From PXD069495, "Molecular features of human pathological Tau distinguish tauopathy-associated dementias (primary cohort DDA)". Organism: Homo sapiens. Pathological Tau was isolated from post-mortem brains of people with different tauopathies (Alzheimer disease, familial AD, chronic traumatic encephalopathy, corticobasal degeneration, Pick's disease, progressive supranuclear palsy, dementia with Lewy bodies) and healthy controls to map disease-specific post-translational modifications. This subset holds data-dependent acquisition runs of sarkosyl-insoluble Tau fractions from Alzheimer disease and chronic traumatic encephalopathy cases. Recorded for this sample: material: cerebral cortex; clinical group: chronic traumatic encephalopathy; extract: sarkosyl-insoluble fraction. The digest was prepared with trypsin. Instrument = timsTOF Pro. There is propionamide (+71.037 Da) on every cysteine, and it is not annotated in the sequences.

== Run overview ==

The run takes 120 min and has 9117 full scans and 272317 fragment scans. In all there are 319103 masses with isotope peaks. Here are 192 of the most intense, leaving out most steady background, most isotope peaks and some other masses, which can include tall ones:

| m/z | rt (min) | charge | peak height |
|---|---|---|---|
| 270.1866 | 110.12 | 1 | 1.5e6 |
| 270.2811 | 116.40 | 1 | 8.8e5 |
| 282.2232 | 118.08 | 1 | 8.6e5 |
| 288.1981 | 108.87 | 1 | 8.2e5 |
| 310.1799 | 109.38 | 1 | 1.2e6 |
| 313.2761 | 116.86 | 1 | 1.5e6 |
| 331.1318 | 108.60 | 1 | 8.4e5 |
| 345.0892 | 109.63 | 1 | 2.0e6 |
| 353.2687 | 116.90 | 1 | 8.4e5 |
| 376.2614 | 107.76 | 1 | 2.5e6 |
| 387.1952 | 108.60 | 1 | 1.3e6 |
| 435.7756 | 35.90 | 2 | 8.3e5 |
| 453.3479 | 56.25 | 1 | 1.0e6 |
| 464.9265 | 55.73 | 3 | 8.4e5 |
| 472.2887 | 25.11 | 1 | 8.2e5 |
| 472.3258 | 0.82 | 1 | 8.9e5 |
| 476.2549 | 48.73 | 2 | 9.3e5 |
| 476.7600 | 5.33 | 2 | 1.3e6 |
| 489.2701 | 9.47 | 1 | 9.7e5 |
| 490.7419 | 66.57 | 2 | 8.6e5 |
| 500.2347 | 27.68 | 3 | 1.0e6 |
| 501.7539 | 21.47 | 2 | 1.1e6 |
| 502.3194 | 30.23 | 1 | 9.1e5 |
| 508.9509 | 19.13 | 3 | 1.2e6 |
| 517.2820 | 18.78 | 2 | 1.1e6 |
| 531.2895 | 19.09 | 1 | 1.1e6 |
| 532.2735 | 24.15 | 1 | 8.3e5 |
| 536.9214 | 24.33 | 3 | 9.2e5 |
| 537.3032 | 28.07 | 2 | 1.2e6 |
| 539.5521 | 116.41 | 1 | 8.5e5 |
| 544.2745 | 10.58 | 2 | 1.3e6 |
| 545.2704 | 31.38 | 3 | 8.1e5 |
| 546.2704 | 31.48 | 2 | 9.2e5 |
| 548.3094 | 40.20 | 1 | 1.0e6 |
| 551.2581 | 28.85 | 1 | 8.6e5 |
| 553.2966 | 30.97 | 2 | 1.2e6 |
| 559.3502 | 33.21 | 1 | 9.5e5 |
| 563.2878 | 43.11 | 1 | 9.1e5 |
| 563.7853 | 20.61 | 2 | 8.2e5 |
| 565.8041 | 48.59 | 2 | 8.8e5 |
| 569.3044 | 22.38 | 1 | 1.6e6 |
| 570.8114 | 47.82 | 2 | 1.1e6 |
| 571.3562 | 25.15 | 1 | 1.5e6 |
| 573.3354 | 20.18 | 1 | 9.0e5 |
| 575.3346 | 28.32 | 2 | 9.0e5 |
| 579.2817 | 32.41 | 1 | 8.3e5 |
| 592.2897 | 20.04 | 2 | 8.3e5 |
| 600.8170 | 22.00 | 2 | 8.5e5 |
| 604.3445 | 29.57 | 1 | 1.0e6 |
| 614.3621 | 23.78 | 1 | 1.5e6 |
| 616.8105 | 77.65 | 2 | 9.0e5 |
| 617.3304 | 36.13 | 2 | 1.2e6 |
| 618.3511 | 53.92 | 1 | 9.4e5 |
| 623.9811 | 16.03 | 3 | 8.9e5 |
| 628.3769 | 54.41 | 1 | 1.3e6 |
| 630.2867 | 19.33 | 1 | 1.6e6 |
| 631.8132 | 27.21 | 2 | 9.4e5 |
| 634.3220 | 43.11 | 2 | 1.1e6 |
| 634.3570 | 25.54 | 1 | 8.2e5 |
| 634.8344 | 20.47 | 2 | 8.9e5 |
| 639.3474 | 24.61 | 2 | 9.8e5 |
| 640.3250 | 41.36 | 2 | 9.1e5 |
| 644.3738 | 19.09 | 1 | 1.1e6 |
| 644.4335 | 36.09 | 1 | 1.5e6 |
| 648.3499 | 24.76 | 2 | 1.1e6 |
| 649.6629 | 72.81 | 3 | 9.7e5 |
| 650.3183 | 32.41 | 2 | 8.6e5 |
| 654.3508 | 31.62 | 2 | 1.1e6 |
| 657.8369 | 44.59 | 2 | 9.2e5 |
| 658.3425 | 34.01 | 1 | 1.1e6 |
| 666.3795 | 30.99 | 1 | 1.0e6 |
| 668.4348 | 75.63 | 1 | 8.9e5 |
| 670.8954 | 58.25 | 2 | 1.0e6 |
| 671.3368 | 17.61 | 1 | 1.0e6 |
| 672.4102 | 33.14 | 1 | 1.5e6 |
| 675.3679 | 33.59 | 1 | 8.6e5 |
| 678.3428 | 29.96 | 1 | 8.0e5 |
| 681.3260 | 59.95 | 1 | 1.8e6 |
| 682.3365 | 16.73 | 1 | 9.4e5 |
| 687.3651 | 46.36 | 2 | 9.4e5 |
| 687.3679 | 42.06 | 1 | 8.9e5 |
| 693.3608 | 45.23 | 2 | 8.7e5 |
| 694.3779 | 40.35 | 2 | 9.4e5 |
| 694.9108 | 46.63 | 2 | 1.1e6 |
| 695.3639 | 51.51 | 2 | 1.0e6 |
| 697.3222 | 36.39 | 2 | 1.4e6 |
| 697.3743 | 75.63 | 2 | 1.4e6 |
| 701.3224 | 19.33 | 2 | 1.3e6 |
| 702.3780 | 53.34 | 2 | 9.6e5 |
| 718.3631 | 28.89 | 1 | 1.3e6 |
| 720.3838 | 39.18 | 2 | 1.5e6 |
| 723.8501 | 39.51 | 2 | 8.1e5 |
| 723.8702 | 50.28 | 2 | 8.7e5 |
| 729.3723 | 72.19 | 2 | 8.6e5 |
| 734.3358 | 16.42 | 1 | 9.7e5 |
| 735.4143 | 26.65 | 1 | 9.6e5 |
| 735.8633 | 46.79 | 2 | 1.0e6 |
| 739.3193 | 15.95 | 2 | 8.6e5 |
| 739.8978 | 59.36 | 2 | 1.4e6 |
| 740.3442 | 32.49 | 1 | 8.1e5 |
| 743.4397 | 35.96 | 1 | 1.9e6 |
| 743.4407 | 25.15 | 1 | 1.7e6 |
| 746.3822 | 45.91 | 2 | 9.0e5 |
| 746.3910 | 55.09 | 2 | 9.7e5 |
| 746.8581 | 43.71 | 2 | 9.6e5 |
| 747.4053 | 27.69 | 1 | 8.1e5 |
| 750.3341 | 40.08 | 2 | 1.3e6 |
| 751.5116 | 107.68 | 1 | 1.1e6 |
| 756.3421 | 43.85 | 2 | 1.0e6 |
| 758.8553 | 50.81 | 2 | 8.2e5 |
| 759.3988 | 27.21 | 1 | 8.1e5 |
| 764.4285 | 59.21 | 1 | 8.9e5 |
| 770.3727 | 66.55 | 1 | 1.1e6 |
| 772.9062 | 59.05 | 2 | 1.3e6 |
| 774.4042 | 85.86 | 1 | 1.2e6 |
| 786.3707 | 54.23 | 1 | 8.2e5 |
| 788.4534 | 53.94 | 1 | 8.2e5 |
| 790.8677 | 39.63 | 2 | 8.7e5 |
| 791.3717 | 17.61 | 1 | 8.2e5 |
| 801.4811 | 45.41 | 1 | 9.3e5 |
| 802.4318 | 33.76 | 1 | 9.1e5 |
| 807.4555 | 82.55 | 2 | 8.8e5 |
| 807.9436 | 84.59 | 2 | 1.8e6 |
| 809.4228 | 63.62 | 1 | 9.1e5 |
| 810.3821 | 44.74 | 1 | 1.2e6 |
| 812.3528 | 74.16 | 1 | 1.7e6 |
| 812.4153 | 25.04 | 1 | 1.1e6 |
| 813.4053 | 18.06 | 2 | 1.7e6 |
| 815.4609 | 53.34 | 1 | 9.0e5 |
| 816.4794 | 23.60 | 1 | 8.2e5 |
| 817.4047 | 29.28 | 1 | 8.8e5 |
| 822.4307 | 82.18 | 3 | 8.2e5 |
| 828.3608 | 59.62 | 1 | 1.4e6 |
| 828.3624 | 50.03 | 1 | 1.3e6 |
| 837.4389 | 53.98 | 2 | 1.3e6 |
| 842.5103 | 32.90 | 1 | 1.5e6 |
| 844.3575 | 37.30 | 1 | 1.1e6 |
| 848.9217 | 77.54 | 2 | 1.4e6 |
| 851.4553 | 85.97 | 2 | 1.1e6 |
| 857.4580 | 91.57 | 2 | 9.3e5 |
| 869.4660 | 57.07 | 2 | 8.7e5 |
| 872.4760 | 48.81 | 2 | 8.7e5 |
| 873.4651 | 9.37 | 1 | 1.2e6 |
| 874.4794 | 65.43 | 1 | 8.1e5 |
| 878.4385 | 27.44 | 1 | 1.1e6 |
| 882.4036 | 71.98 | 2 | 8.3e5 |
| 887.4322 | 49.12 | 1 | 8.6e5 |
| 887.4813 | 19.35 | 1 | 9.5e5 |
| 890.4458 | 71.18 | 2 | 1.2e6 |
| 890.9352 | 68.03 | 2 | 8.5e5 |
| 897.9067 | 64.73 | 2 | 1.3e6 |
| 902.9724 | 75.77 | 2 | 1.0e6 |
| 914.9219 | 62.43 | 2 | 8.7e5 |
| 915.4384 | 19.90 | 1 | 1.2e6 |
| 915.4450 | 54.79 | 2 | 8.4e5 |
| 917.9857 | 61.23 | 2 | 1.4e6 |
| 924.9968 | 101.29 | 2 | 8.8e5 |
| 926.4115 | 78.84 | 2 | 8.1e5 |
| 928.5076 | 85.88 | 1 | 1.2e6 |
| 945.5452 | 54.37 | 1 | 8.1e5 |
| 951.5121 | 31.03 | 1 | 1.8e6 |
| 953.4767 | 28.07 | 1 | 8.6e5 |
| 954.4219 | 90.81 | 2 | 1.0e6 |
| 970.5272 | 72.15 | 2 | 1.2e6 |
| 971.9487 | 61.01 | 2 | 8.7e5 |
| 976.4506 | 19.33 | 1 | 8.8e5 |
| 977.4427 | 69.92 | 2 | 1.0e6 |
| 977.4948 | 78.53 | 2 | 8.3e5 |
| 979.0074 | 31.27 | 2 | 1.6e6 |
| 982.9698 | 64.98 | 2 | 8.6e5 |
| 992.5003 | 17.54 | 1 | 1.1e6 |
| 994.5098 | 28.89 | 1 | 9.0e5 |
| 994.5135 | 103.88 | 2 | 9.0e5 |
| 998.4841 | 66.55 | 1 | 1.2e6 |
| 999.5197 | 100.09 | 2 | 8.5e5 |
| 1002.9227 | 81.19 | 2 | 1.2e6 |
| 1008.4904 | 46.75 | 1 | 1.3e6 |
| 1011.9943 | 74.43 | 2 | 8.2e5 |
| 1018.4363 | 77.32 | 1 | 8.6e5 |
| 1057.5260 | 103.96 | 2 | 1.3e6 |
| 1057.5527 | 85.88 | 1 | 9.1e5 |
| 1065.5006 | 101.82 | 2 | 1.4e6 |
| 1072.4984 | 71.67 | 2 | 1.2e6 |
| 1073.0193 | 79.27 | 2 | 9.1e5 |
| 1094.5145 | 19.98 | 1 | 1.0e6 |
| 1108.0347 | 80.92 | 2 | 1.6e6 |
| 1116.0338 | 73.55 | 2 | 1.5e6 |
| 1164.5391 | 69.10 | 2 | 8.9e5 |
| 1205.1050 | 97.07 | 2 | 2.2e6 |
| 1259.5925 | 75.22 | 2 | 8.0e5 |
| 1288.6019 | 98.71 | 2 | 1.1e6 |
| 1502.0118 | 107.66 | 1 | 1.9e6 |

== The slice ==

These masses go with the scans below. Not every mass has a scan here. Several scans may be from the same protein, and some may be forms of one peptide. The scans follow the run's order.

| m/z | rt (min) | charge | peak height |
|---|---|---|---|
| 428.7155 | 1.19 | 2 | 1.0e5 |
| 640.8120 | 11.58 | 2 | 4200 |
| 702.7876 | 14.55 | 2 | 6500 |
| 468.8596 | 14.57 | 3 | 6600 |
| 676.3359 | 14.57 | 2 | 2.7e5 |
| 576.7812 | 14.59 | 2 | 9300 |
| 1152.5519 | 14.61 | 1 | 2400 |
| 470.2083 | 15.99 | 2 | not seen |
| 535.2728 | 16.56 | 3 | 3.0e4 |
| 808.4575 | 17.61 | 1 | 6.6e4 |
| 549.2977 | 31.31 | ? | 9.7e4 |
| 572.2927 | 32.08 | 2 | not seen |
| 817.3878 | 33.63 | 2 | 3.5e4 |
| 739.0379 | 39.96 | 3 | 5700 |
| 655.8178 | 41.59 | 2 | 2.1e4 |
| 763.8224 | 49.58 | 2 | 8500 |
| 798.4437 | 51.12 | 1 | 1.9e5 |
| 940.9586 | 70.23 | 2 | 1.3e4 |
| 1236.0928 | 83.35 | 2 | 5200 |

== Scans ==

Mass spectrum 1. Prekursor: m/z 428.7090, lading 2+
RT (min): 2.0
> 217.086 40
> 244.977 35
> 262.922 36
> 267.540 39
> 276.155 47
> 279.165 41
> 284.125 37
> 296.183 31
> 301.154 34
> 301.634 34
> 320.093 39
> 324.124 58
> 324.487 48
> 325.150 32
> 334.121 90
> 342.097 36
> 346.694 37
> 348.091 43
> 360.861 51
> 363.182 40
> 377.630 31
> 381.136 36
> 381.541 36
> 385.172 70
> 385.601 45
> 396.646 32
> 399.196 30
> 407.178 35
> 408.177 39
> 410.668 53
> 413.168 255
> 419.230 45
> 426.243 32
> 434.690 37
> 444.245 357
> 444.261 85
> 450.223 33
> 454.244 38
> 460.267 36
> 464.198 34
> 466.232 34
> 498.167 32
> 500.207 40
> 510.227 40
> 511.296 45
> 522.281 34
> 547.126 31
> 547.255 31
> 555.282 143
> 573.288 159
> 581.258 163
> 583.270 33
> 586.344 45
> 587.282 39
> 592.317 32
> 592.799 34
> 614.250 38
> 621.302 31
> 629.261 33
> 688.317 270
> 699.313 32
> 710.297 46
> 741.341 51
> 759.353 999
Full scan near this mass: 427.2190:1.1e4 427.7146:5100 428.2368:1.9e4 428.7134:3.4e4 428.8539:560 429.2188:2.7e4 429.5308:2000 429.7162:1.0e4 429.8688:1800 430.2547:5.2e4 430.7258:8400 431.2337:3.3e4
Peak labels: y2 +EK 276.155; y4 +PA 444.245; y5 +E 573.288; y6 +D 688.317; y7 +A 759.353; b3 +PAD 284.125; b4 +E 413.168; b5 +P 510.227; b6 +A 581.258; b7 +E 710.297; y5-18 555.282; y7-18 741.341; a4 385.172
Leading candidate: PADEPAEK (99%)
From: Proteasome subunit alpha type-1 (PSMA1, P25786)

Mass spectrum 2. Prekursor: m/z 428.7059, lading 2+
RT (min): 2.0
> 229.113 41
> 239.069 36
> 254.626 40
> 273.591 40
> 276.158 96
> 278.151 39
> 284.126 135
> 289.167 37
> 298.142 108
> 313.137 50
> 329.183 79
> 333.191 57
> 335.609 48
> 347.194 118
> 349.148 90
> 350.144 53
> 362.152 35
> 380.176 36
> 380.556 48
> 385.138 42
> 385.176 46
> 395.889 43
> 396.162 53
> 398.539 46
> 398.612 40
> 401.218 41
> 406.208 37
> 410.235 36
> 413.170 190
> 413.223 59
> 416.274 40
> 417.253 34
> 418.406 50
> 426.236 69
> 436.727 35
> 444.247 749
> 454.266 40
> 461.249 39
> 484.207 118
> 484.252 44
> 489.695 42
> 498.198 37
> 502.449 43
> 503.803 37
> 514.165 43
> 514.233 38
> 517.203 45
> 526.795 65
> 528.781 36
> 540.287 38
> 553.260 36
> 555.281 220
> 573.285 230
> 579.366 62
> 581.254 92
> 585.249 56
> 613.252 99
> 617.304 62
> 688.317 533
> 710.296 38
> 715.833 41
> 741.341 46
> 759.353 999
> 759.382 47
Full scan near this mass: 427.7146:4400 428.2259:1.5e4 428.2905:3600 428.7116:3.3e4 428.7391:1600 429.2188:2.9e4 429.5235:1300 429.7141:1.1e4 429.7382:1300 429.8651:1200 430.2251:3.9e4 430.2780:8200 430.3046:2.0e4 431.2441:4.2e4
Same precursor as scan 1 and at about the same time. Shared peaks include that scan's b4, b6, b7, y2, y4, y5, y6 and y7.
Peak labels: y2 +EK 276.158; y3 +A 347.194; y4 +P 444.247; y5 +E 573.285; y6 +D 688.317; y7 +A 759.353; y7^2 380.176; b3 +PAD 284.126; b4 +E 413.170; b6 +PA 581.254; b7 +E 710.296; y3-18 329.183; y4-18 426.236; y5-18 555.281; y7-18 741.341; a4 385.176; a6 553.260; int EPA 298.142
Leading candidate: PADEPAEK (99%)
From: Proteasome subunit alpha type-1 (PSMA1, P25786)

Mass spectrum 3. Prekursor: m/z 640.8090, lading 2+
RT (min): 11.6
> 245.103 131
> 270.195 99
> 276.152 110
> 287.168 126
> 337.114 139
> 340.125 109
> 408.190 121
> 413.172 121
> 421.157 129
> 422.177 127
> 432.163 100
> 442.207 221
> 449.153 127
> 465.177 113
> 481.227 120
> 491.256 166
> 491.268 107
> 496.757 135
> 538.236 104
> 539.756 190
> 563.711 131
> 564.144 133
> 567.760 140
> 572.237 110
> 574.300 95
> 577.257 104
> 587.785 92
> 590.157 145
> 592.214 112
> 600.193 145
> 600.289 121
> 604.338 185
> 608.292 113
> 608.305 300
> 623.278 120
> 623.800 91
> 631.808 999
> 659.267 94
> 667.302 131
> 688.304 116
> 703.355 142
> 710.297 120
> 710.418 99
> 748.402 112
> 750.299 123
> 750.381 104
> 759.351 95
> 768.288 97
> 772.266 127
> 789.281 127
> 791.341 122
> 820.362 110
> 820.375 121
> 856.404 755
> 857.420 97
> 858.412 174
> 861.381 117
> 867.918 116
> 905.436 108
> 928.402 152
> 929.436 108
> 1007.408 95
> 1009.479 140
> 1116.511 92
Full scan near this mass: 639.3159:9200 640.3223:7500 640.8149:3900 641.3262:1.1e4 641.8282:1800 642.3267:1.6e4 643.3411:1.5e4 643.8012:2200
Against scan 1, this peptide measures about 424.20 Da heavier. Recurring here: that scan's y2, y6 and y7.
Peak labels: y2 +EK 276.152; y6 688.304; y7 +A 759.351; y8 +P 856.404; b4-17 408.190; b8-17 820.362; b11-18 1116.511; parent-18^2 631.808
Leading candidate: QPAQPADEPAEK (70%)
From: Proteasome subunit alpha type-1 (PSMA1, P25786), if the peptide is right

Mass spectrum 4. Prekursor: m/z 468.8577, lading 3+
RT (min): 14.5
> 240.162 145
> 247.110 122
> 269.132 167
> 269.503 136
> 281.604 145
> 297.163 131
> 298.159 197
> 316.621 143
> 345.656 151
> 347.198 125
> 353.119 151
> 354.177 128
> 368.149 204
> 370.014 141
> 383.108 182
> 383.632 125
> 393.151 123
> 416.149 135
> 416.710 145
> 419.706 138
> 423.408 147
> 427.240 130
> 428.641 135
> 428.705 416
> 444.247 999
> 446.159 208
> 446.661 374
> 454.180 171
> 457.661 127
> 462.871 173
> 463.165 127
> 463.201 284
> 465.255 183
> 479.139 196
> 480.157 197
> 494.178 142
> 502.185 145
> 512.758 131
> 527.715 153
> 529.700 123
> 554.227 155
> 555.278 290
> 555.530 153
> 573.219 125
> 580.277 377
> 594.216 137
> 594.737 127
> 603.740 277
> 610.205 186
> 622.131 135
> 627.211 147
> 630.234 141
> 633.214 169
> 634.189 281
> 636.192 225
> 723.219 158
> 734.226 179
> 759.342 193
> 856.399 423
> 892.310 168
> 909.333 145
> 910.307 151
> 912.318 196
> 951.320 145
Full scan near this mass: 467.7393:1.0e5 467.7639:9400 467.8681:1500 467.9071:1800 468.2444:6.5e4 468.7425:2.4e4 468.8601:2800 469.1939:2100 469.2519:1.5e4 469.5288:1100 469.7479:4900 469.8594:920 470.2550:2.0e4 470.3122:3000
Peak labels: none
Leading candidate: unidentified

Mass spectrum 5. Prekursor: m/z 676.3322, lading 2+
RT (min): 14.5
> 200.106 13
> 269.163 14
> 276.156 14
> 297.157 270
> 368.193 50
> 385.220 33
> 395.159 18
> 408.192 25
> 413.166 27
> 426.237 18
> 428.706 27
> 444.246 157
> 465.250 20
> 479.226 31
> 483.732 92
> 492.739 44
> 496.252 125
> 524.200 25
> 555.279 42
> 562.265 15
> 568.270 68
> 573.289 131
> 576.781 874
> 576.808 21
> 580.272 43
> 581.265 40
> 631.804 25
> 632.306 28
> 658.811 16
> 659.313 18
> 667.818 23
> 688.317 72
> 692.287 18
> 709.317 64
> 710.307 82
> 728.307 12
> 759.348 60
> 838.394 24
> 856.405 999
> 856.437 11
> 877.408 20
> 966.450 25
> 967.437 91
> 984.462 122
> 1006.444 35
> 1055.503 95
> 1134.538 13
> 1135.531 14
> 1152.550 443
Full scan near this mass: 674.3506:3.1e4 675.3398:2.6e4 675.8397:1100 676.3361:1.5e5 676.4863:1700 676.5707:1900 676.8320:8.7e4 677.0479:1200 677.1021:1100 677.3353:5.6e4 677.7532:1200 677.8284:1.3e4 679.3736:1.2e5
Against scan 1, this peptide measures about 495.25 Da heavier. Shared peaks include scan 1's y2, y4, y5, y6 and y7.
Peak labels: y2 +EK 276.156; y4 +PA 444.246; y5 +E 573.289; y6 +D 688.317; y7 +A 759.348; y8 +P 856.405; y8^2 428.706; y9 +Q 984.462; y9^2 492.739; y10 +A 1055.503; y11 +P 1152.550; y11^2 576.781; b2 +AQ 200.106; b3 +P 297.157; b4 +A 368.193; b5 +Q 496.252; y4-18 426.237; y5-18 555.279; y8-18 838.394; y9-18 966.450; y9-17 967.437; y9-18^2 483.732; y11-18 1134.538; y11-17 1135.531; y11-17^2 568.270; y12-18^2 631.804; b5-17 479.226; a3 269.163; parent-17^2 667.818; int PADE 413.166; int PAQPA 465.250; int PAQPAD 580.272; y12-18^2 13C 632.306
Leading candidate: AQPAQPADEPAEK (99%)
From: Proteasome subunit alpha type-1 (PSMA1, P25786)

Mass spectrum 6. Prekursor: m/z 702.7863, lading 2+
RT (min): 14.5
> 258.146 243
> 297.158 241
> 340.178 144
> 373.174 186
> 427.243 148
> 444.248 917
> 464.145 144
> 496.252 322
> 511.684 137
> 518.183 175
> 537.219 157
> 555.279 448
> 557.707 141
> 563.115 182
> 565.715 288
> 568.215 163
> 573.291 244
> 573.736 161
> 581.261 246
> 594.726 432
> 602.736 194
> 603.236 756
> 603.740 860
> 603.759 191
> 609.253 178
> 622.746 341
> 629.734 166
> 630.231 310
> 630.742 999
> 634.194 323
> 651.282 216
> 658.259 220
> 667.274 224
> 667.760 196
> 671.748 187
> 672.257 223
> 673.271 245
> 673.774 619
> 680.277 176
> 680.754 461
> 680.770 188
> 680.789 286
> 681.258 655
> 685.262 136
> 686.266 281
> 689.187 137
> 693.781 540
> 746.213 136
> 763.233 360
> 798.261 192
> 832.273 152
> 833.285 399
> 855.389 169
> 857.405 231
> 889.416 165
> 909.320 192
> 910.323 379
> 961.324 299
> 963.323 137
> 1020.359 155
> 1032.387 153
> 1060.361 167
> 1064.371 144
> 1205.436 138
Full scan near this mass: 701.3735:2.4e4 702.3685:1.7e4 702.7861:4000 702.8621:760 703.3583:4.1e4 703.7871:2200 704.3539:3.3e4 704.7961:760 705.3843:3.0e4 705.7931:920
Against scan 5, the neutral mass is about 52.91 Da heavier. The peaks in common include that scan's b3, b5, y4 and y5. Moved by the same mass, divided by the ion's charge: that scan's y8 to 909.320, y11^2 to 603.236.
Peak labels: y4 444.248; y5 +E 573.291; y8 +PAD(+52.91) 909.320; y11^2 +PAQ 603.236; y12^2 +Q 667.274; b3 +AQP 297.158; b5 +AQ 496.252; b8 +PAD(+52.91) 832.273; b9 +E 961.324; y2-18 258.146; y5-18 555.279; y9-17 1020.359; y11-17^2 594.726; y12-18^2 658.259; parent-18^2 693.781; y11^2 13C 603.740
Leading candidate: AQPAQPADEPAEK and an iron(III) ion in place of three protons (+52.911 Da), position not fixed by the fragments (90%)
From: Proteasome subunit alpha type-1 (PSMA1, P25786)

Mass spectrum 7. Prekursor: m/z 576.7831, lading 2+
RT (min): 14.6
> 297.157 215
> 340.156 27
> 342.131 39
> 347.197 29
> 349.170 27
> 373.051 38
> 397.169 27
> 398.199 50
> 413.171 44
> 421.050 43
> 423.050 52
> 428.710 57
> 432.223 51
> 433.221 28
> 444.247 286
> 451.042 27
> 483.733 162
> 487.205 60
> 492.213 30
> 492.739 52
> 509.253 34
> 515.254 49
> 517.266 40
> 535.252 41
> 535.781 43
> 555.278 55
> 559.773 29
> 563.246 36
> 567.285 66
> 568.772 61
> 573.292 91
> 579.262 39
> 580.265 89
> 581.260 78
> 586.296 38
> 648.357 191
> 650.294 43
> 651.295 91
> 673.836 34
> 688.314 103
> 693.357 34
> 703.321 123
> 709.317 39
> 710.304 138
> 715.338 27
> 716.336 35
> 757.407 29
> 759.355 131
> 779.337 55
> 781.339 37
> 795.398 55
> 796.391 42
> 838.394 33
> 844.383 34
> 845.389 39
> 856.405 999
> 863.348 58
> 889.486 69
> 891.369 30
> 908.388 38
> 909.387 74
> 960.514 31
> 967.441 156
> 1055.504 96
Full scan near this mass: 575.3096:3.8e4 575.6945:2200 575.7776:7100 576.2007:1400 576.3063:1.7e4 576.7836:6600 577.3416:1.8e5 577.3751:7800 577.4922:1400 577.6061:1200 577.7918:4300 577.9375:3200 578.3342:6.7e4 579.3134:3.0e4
Against scan 5, the neutral mass is about 199.10 Da lighter. The two peak together, so the shorter may have broken off the longer in the ion source. Recurring here: that scan's y4, y5, y6, y7, y8, y8^2, y9^2 and y10. Shifted by that mass: scan 5's b5 to 297.157 (b3 here).
Peak labels: y3 +AEK 347.197; y4 +P 444.247; y5 +E 573.292; y6 +D 688.314; y7 +A 759.355; y8 +P 856.405; y8^2 428.710; y9^2 +Q 492.739; y10 +A 1055.504; b3 +PAQ 297.157; b6 +PAD 580.265; b7 +E 709.317; y5-18 555.278; y8-18 838.394; y9-17 967.441; y9-18^2 483.733; b6-17 563.246; int DEP 342.131; int PADE 413.171; int PADEPA 581.260
Leading candidate: PAQPADEPAEK (99%)
From: Proteasome subunit alpha type-1 (PSMA1, P25786)

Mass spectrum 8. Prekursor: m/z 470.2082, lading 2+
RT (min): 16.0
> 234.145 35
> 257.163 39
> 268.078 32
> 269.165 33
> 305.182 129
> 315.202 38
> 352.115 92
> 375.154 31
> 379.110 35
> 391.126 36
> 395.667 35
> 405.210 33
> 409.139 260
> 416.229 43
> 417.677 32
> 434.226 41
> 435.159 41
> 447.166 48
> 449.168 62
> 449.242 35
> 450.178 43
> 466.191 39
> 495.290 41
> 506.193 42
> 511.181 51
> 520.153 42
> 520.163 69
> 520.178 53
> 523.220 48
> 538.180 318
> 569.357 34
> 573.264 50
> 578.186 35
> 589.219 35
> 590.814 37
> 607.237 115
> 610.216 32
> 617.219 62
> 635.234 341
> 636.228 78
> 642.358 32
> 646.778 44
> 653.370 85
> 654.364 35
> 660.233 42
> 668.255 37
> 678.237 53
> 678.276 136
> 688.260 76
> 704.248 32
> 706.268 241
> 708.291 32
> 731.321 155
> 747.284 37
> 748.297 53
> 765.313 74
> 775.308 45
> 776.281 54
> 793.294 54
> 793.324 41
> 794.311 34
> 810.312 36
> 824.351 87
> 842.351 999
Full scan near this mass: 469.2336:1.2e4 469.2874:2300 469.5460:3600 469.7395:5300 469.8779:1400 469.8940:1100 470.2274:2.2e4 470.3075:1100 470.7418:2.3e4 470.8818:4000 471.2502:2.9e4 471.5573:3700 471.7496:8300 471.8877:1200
Peak labels: y2 +SK 234.145; y3 +A 305.182; y4 +E 434.226; b4 506.193; b5 +E 635.234; b6 +A 706.268; b7 +S 793.294; y7-17 793.324; b5-18 617.219; b6-18 688.260; b7-17 776.281; a5 607.237; a6 678.276
Leading candidate: ENFDEASK (85%)
From: Transcription factor BTF3 (BTF3, P20290) (or a close relative)

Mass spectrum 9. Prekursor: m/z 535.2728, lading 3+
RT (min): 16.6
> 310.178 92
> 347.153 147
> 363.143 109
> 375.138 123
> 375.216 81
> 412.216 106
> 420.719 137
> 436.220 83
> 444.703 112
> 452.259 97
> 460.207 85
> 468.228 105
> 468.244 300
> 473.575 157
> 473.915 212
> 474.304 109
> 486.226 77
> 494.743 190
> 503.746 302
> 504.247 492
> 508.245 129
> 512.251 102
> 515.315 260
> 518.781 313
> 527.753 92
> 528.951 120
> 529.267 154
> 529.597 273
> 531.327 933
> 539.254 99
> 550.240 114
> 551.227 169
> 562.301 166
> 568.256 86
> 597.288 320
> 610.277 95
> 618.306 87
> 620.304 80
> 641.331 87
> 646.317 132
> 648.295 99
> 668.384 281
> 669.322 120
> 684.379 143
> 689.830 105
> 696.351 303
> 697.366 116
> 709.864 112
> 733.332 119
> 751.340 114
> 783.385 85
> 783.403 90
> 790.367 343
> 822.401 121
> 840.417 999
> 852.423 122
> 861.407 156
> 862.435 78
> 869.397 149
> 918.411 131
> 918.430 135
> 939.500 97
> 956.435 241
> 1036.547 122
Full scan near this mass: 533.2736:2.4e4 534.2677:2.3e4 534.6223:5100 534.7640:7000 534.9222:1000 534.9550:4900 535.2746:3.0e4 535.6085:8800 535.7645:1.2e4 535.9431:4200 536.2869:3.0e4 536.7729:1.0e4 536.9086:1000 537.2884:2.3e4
Peak labels: y4 474.304; y5 +G 531.327; y6 +H 668.384; y7 +D 783.403; y8 +G 840.417; y8^2 420.719; y9 +V 939.500; y10 +P 1036.547; y10^2 518.781; y11^2 +S 562.301; y13^2 +GT 641.331; y14^2 +H 709.864; y14^3 473.575; b6 568.256; b4-17 363.143; b6-18 550.240; b6-17 551.227; b10-18 918.411; b10-17^2 460.207; parent-18^3 529.267; parent-17^3 529.597
Leading candidate: QGHGTSPVGDHGSLVR (99%)
From: Potassium voltage-gated channel subfamily KQT member 2 (KCNQ2, O43526)

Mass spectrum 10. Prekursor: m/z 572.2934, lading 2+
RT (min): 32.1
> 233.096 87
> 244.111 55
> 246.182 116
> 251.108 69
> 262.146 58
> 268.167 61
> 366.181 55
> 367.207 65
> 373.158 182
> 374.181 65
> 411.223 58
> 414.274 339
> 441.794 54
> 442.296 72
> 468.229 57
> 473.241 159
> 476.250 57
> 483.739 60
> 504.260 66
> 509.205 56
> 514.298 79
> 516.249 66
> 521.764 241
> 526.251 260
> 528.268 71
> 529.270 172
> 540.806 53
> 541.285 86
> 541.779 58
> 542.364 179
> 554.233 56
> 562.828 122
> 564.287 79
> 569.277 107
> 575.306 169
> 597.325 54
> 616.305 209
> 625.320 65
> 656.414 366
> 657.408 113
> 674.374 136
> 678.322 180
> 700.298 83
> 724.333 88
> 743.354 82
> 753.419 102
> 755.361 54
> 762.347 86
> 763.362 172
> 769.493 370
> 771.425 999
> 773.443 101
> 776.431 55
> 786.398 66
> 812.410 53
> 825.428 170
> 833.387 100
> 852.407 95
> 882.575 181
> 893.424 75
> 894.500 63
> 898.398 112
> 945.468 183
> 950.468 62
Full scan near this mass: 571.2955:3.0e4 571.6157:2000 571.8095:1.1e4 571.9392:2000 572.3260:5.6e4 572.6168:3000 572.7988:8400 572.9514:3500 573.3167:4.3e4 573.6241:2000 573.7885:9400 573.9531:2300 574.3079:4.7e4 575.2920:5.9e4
Peak labels: y2 +VK 246.182; y5 +VDD 575.306; y6 +V 674.374; y7 +P 771.425; y8 +C 945.468; y8^2 473.241; y9^2 +P 521.764; b3 +TPC 373.158; b5 +PV 569.277; b8 +VDD 898.398; y7-18 753.419; a5 541.285; int PVVD 411.223; int PCPV 468.229; int PVVDD 526.251; int PVVDDV 625.320
Leading candidate: TPCPVVDDVK (99%)
From: Astrotactin-1 (ASTN1, O14525)

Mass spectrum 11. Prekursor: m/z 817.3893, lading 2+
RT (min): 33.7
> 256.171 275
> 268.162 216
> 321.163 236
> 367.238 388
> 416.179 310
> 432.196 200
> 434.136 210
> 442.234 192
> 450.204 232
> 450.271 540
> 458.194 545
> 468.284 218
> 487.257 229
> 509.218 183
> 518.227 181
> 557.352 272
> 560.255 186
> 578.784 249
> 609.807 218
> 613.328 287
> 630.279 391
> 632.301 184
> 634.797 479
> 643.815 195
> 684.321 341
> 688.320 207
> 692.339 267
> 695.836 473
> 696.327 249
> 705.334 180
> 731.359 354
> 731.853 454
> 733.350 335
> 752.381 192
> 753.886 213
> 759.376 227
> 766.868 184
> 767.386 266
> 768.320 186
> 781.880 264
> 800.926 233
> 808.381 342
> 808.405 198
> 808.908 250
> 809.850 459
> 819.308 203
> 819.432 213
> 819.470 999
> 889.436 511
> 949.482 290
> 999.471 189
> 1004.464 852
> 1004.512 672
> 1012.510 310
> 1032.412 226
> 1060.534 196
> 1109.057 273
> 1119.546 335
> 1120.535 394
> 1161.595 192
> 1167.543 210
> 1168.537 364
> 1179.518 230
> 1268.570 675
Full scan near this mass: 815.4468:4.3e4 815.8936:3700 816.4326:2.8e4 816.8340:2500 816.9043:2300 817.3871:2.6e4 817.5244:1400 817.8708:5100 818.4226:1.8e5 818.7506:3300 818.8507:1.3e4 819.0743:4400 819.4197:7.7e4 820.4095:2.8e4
Peak labels: y2 +CK 321.163; y3 +E 450.204; y5 +EL 692.339; y8 +PSK 1004.512; y9 +D 1119.546; y10^2 +V 609.807; y12^2 +GD 695.836; y13^2 +A 731.359; y14^2 +A 766.868; b5 416.179; b7 +VD 630.279; y3-18 432.196; y7-18 889.436; b12-17 1167.543; parent-18^2 808.381; int PSKE 442.234
Leading candidate: TAAGDVDPSKELECK (99%)
From: Astrotactin-1 (ASTN1, O14525)

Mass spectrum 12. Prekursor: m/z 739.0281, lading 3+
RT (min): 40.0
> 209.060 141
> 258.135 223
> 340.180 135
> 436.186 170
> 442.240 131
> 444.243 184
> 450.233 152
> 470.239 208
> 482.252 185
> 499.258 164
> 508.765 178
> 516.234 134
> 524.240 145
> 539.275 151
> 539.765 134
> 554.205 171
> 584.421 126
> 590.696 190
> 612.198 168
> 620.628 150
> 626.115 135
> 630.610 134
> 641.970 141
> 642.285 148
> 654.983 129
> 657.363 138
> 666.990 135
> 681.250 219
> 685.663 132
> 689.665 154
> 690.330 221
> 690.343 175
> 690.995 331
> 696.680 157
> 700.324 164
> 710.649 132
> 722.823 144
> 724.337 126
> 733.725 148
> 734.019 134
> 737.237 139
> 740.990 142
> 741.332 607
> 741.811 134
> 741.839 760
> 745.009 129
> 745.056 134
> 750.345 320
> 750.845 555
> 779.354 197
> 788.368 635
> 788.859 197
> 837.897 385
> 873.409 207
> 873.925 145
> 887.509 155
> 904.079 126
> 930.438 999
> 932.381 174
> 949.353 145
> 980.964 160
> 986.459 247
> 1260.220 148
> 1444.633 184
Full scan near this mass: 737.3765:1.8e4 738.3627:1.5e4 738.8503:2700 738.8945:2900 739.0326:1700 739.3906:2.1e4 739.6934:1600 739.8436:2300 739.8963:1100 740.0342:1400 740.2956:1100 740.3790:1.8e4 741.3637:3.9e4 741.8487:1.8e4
Peak labels: y5 539.275; y14^2 788.368; y15^2 +V 837.897; y16^2 +A 873.409; y17^2 +N 930.438; b5 470.239; y13-17 1444.633; y13-17^2 722.823; y14-18^2 779.354; b6-17 524.240; a5 442.240
Leading candidate: GAQVNAVNQN(+0.98)GCTPLHYAASK (55%); alternatively GAQVNAVN(+0.98)QNGCTPLHYAASK (15%)
From: 26S proteasome non-ATPase regulatory subunit 10 (PSMD10, O75832), if the peptide is right

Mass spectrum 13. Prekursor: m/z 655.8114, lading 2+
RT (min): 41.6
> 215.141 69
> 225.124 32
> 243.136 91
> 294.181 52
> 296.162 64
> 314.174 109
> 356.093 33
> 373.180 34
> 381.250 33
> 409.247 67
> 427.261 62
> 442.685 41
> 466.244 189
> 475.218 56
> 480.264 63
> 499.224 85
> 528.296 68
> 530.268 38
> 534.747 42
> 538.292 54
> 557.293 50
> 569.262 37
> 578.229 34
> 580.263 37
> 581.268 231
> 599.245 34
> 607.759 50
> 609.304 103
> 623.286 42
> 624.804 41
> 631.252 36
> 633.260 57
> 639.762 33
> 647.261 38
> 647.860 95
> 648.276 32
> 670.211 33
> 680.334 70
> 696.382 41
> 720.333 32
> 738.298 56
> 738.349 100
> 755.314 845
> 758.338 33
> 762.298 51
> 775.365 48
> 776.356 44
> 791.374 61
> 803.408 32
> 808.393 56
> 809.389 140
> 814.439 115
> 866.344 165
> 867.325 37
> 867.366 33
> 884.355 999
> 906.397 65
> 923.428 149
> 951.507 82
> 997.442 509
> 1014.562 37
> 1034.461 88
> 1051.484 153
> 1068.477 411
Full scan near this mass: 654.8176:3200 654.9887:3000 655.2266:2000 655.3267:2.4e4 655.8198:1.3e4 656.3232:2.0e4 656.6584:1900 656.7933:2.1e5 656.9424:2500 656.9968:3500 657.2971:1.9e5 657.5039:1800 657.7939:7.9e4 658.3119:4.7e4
Peak labels: y3 +YQR 466.244; y4 +D 581.268; y5 +C 755.314; y6 +E 884.355; y6^2 442.685; y7 +L 997.442; y7^2 499.224; y8 +A 1068.477; y8^2 534.747; b2 +EL 243.136; b3 +A 314.174; b4 +L 427.261; y5-17 738.298; y6-18 866.344; y6-17 867.325; b2-18 225.124; b3-18 296.162; b4-18 409.247; b5-18 538.292; a2 215.141
Leading candidate: ELALECDYQR (99%)
From: Atypical kinase COQ8A, mitochondrial (COQ8A, Q8NI60)
Probably mixed in: NM(+15.99)QNAEEWFK/2 at m/z 656.79, with y2 294.181; y3 480.264; y4 609.304; y5 738.349; y6 809.389; y7 923.428; y8 1051.484

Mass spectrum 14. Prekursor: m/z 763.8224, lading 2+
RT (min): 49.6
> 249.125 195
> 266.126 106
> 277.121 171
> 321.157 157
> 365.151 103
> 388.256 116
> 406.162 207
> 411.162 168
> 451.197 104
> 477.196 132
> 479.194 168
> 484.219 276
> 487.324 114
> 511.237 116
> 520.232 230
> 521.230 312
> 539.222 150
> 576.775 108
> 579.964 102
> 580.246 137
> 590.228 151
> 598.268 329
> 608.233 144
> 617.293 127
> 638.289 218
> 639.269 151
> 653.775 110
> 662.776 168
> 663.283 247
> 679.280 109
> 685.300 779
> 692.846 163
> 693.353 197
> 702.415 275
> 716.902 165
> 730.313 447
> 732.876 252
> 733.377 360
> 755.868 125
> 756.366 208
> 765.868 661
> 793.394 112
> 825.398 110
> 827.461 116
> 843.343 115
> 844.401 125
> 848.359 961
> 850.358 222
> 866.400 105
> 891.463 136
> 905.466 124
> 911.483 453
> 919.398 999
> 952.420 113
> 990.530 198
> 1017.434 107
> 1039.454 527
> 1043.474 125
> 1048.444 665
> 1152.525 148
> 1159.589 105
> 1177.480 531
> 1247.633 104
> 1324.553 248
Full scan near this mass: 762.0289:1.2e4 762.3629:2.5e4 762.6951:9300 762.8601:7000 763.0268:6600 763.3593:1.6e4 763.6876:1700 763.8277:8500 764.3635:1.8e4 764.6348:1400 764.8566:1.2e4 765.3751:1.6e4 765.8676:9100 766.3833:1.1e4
Peak labels: y2 +CK 321.157; y3 +Y 484.219; y4 +N 598.268; y5 +S 685.300; y6 +Y 848.359; y7 +A 919.398; y8 +E 1048.444; y9 +E 1177.480; y10 +F 1324.553; y10^2 662.776; b4 479.194; b5 +E 608.233; b6 +A 679.280; y7-18^2 451.197; y9-18^2 580.246; y10-18^2 653.775; b5-18 590.228; int FEE 406.162; int FEEA 477.196; y10^2 13C 663.283
Leading candidate: AMFEEAYSNYCK (99%)
From: Atypical kinase COQ8A, mitochondrial (COQ8A, Q8NI60)

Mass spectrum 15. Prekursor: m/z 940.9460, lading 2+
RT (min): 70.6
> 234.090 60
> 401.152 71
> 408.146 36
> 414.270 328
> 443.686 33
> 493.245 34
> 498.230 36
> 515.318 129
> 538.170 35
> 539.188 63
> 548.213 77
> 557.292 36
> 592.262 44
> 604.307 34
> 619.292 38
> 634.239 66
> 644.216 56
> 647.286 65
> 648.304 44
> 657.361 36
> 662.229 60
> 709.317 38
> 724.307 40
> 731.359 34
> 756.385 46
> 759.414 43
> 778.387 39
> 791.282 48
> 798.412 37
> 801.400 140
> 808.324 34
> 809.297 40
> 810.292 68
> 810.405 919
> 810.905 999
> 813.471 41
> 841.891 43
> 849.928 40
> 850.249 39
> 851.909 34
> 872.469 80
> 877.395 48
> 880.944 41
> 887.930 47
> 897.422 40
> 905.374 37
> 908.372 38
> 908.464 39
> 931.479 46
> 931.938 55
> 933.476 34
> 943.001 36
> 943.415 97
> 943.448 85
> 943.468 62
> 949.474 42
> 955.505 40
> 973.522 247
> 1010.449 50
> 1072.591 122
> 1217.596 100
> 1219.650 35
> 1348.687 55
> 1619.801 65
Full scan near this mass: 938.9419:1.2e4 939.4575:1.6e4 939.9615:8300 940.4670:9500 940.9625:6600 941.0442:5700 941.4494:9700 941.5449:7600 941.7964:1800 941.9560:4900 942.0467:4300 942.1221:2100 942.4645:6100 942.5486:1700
Peak labels: y4 414.270; y5 +T 515.318; y8 +EDL 872.469; y9 +T 973.522; y10 +V 1072.591; y11 +F 1219.650; y12 +E 1348.687; y14 +PC 1619.801; y14^2 810.405; y15^2 +C 897.422; b5 662.229; b6 +F 809.297; b7 +V 908.372; y9-18 955.505; y14-18^2 801.400; b5-18 644.216; b6-18 791.282; a2 234.090; parent-18^2 931.938; int PCE 401.152; int PCEFV 647.286; y14^2 13C 810.905
Leading candidate: SCPCEFVTEDLTPGLK (99%)
From: Potassium voltage-gated channel subfamily KQT member 2 (KCNQ2, O43526)

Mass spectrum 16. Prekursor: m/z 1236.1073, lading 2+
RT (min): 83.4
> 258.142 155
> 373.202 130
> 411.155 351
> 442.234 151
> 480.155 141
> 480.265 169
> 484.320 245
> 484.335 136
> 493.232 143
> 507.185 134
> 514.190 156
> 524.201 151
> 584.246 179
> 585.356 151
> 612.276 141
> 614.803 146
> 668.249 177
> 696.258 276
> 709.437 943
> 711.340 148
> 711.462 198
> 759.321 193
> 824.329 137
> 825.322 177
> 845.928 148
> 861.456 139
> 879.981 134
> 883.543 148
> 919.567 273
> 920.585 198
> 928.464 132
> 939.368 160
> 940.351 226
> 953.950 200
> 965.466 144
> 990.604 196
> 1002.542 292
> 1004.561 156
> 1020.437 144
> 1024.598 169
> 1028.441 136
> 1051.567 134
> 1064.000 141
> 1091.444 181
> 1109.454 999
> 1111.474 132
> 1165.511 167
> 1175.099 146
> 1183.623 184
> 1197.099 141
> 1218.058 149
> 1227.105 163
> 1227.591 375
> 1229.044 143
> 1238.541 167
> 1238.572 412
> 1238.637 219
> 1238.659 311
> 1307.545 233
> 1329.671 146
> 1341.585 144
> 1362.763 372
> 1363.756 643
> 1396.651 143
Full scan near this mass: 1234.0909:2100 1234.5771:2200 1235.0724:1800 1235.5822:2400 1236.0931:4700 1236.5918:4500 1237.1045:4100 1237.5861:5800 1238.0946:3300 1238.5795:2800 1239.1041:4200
Peak labels: y4 484.320; y6 +PQ 709.437; y8 +PL 919.567; y9 +A 990.604; y12 +PTC 1362.763; b6 696.258; b8 +GA 824.329; b9 +D 939.368; b11 +GL 1109.454; b13 +PT 1307.545; y17-17^2 879.981; b11-18 1091.444; parent-18^2 1227.105; parent-17^2 1227.591
Leading candidate: CDSTAFGADGLPTCAPLPQPVLR (90%)
From: Astrotactin-1 (ASTN1, O14525)

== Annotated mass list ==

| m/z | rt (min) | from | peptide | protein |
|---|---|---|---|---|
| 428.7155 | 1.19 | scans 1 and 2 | PADEPAEK | PSMA1 |
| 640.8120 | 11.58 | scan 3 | QPAQPADEPAEK (uncertain) | PSMA1, if the peptide is right |
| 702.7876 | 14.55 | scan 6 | AQPAQPADEPAEK, carrying an iron(III) ion in place of three protons (+52.911 Da) at an undetermined site | PSMA1 |
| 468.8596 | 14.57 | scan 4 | unlabelled | - |
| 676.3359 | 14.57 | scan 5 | AQPAQPADEPAEK | PSMA1 |
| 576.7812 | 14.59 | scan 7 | PAQPADEPAEK | PSMA1 |
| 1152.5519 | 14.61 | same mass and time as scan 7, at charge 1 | PAQPADEPAEK | PSMA1 |
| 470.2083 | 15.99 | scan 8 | ENFDEASK | BTF3 (or a close relative) |
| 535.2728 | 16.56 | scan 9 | QGHGTSPVGDHGSLVR | KCNQ2 |
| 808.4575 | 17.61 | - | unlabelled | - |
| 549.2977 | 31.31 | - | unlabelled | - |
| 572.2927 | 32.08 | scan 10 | TPCPVVDDVK | ASTN1 |
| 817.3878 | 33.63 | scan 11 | TAAGDVDPSKELECK | ASTN1 |
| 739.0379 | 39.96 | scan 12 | GAQVNAVNQN(+0.98)GCTPLHYAASK (uncertain) | PSMD10, if the peptide is right |
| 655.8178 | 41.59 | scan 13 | ELALECDYQR | COQ8A |
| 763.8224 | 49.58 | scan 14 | AMFEEAYSNYCK | COQ8A |
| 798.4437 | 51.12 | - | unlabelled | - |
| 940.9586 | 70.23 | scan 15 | SCPCEFVTEDLTPGLK | KCNQ2 |
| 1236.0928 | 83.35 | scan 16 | CDSTAFGADGLPTCAPLPQPVLR | ASTN1 |

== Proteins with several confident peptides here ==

- Scans 1, 2, 5, 6 and 7: 3 peptides of Proteasome subunit alpha type-1 (PSMA1, P25786). These scans cover residues 244-256 of its 263 residues. Scan 3 may belong here too.
- Scans 9 and 15: 2 peptides of Potassium voltage-gated channel subfamily KQT member 2 (KCNQ2, O43526). These scans cover residues 522-537 and 726-741 of its 872 residues.
- Scans 10, 11 and 16: 3 peptides of Astrotactin-1 (ASTN1, O14525). These scans cover residues 22-36, 1013-1035 and 1151-1160 of its 1302 residues.
- Scans 13 and 14: 2 peptides of Atypical kinase COQ8A, mitochondrial (COQ8A, Q8NI60). These scans cover residues 401-410 and 631-642 of its 647 residues.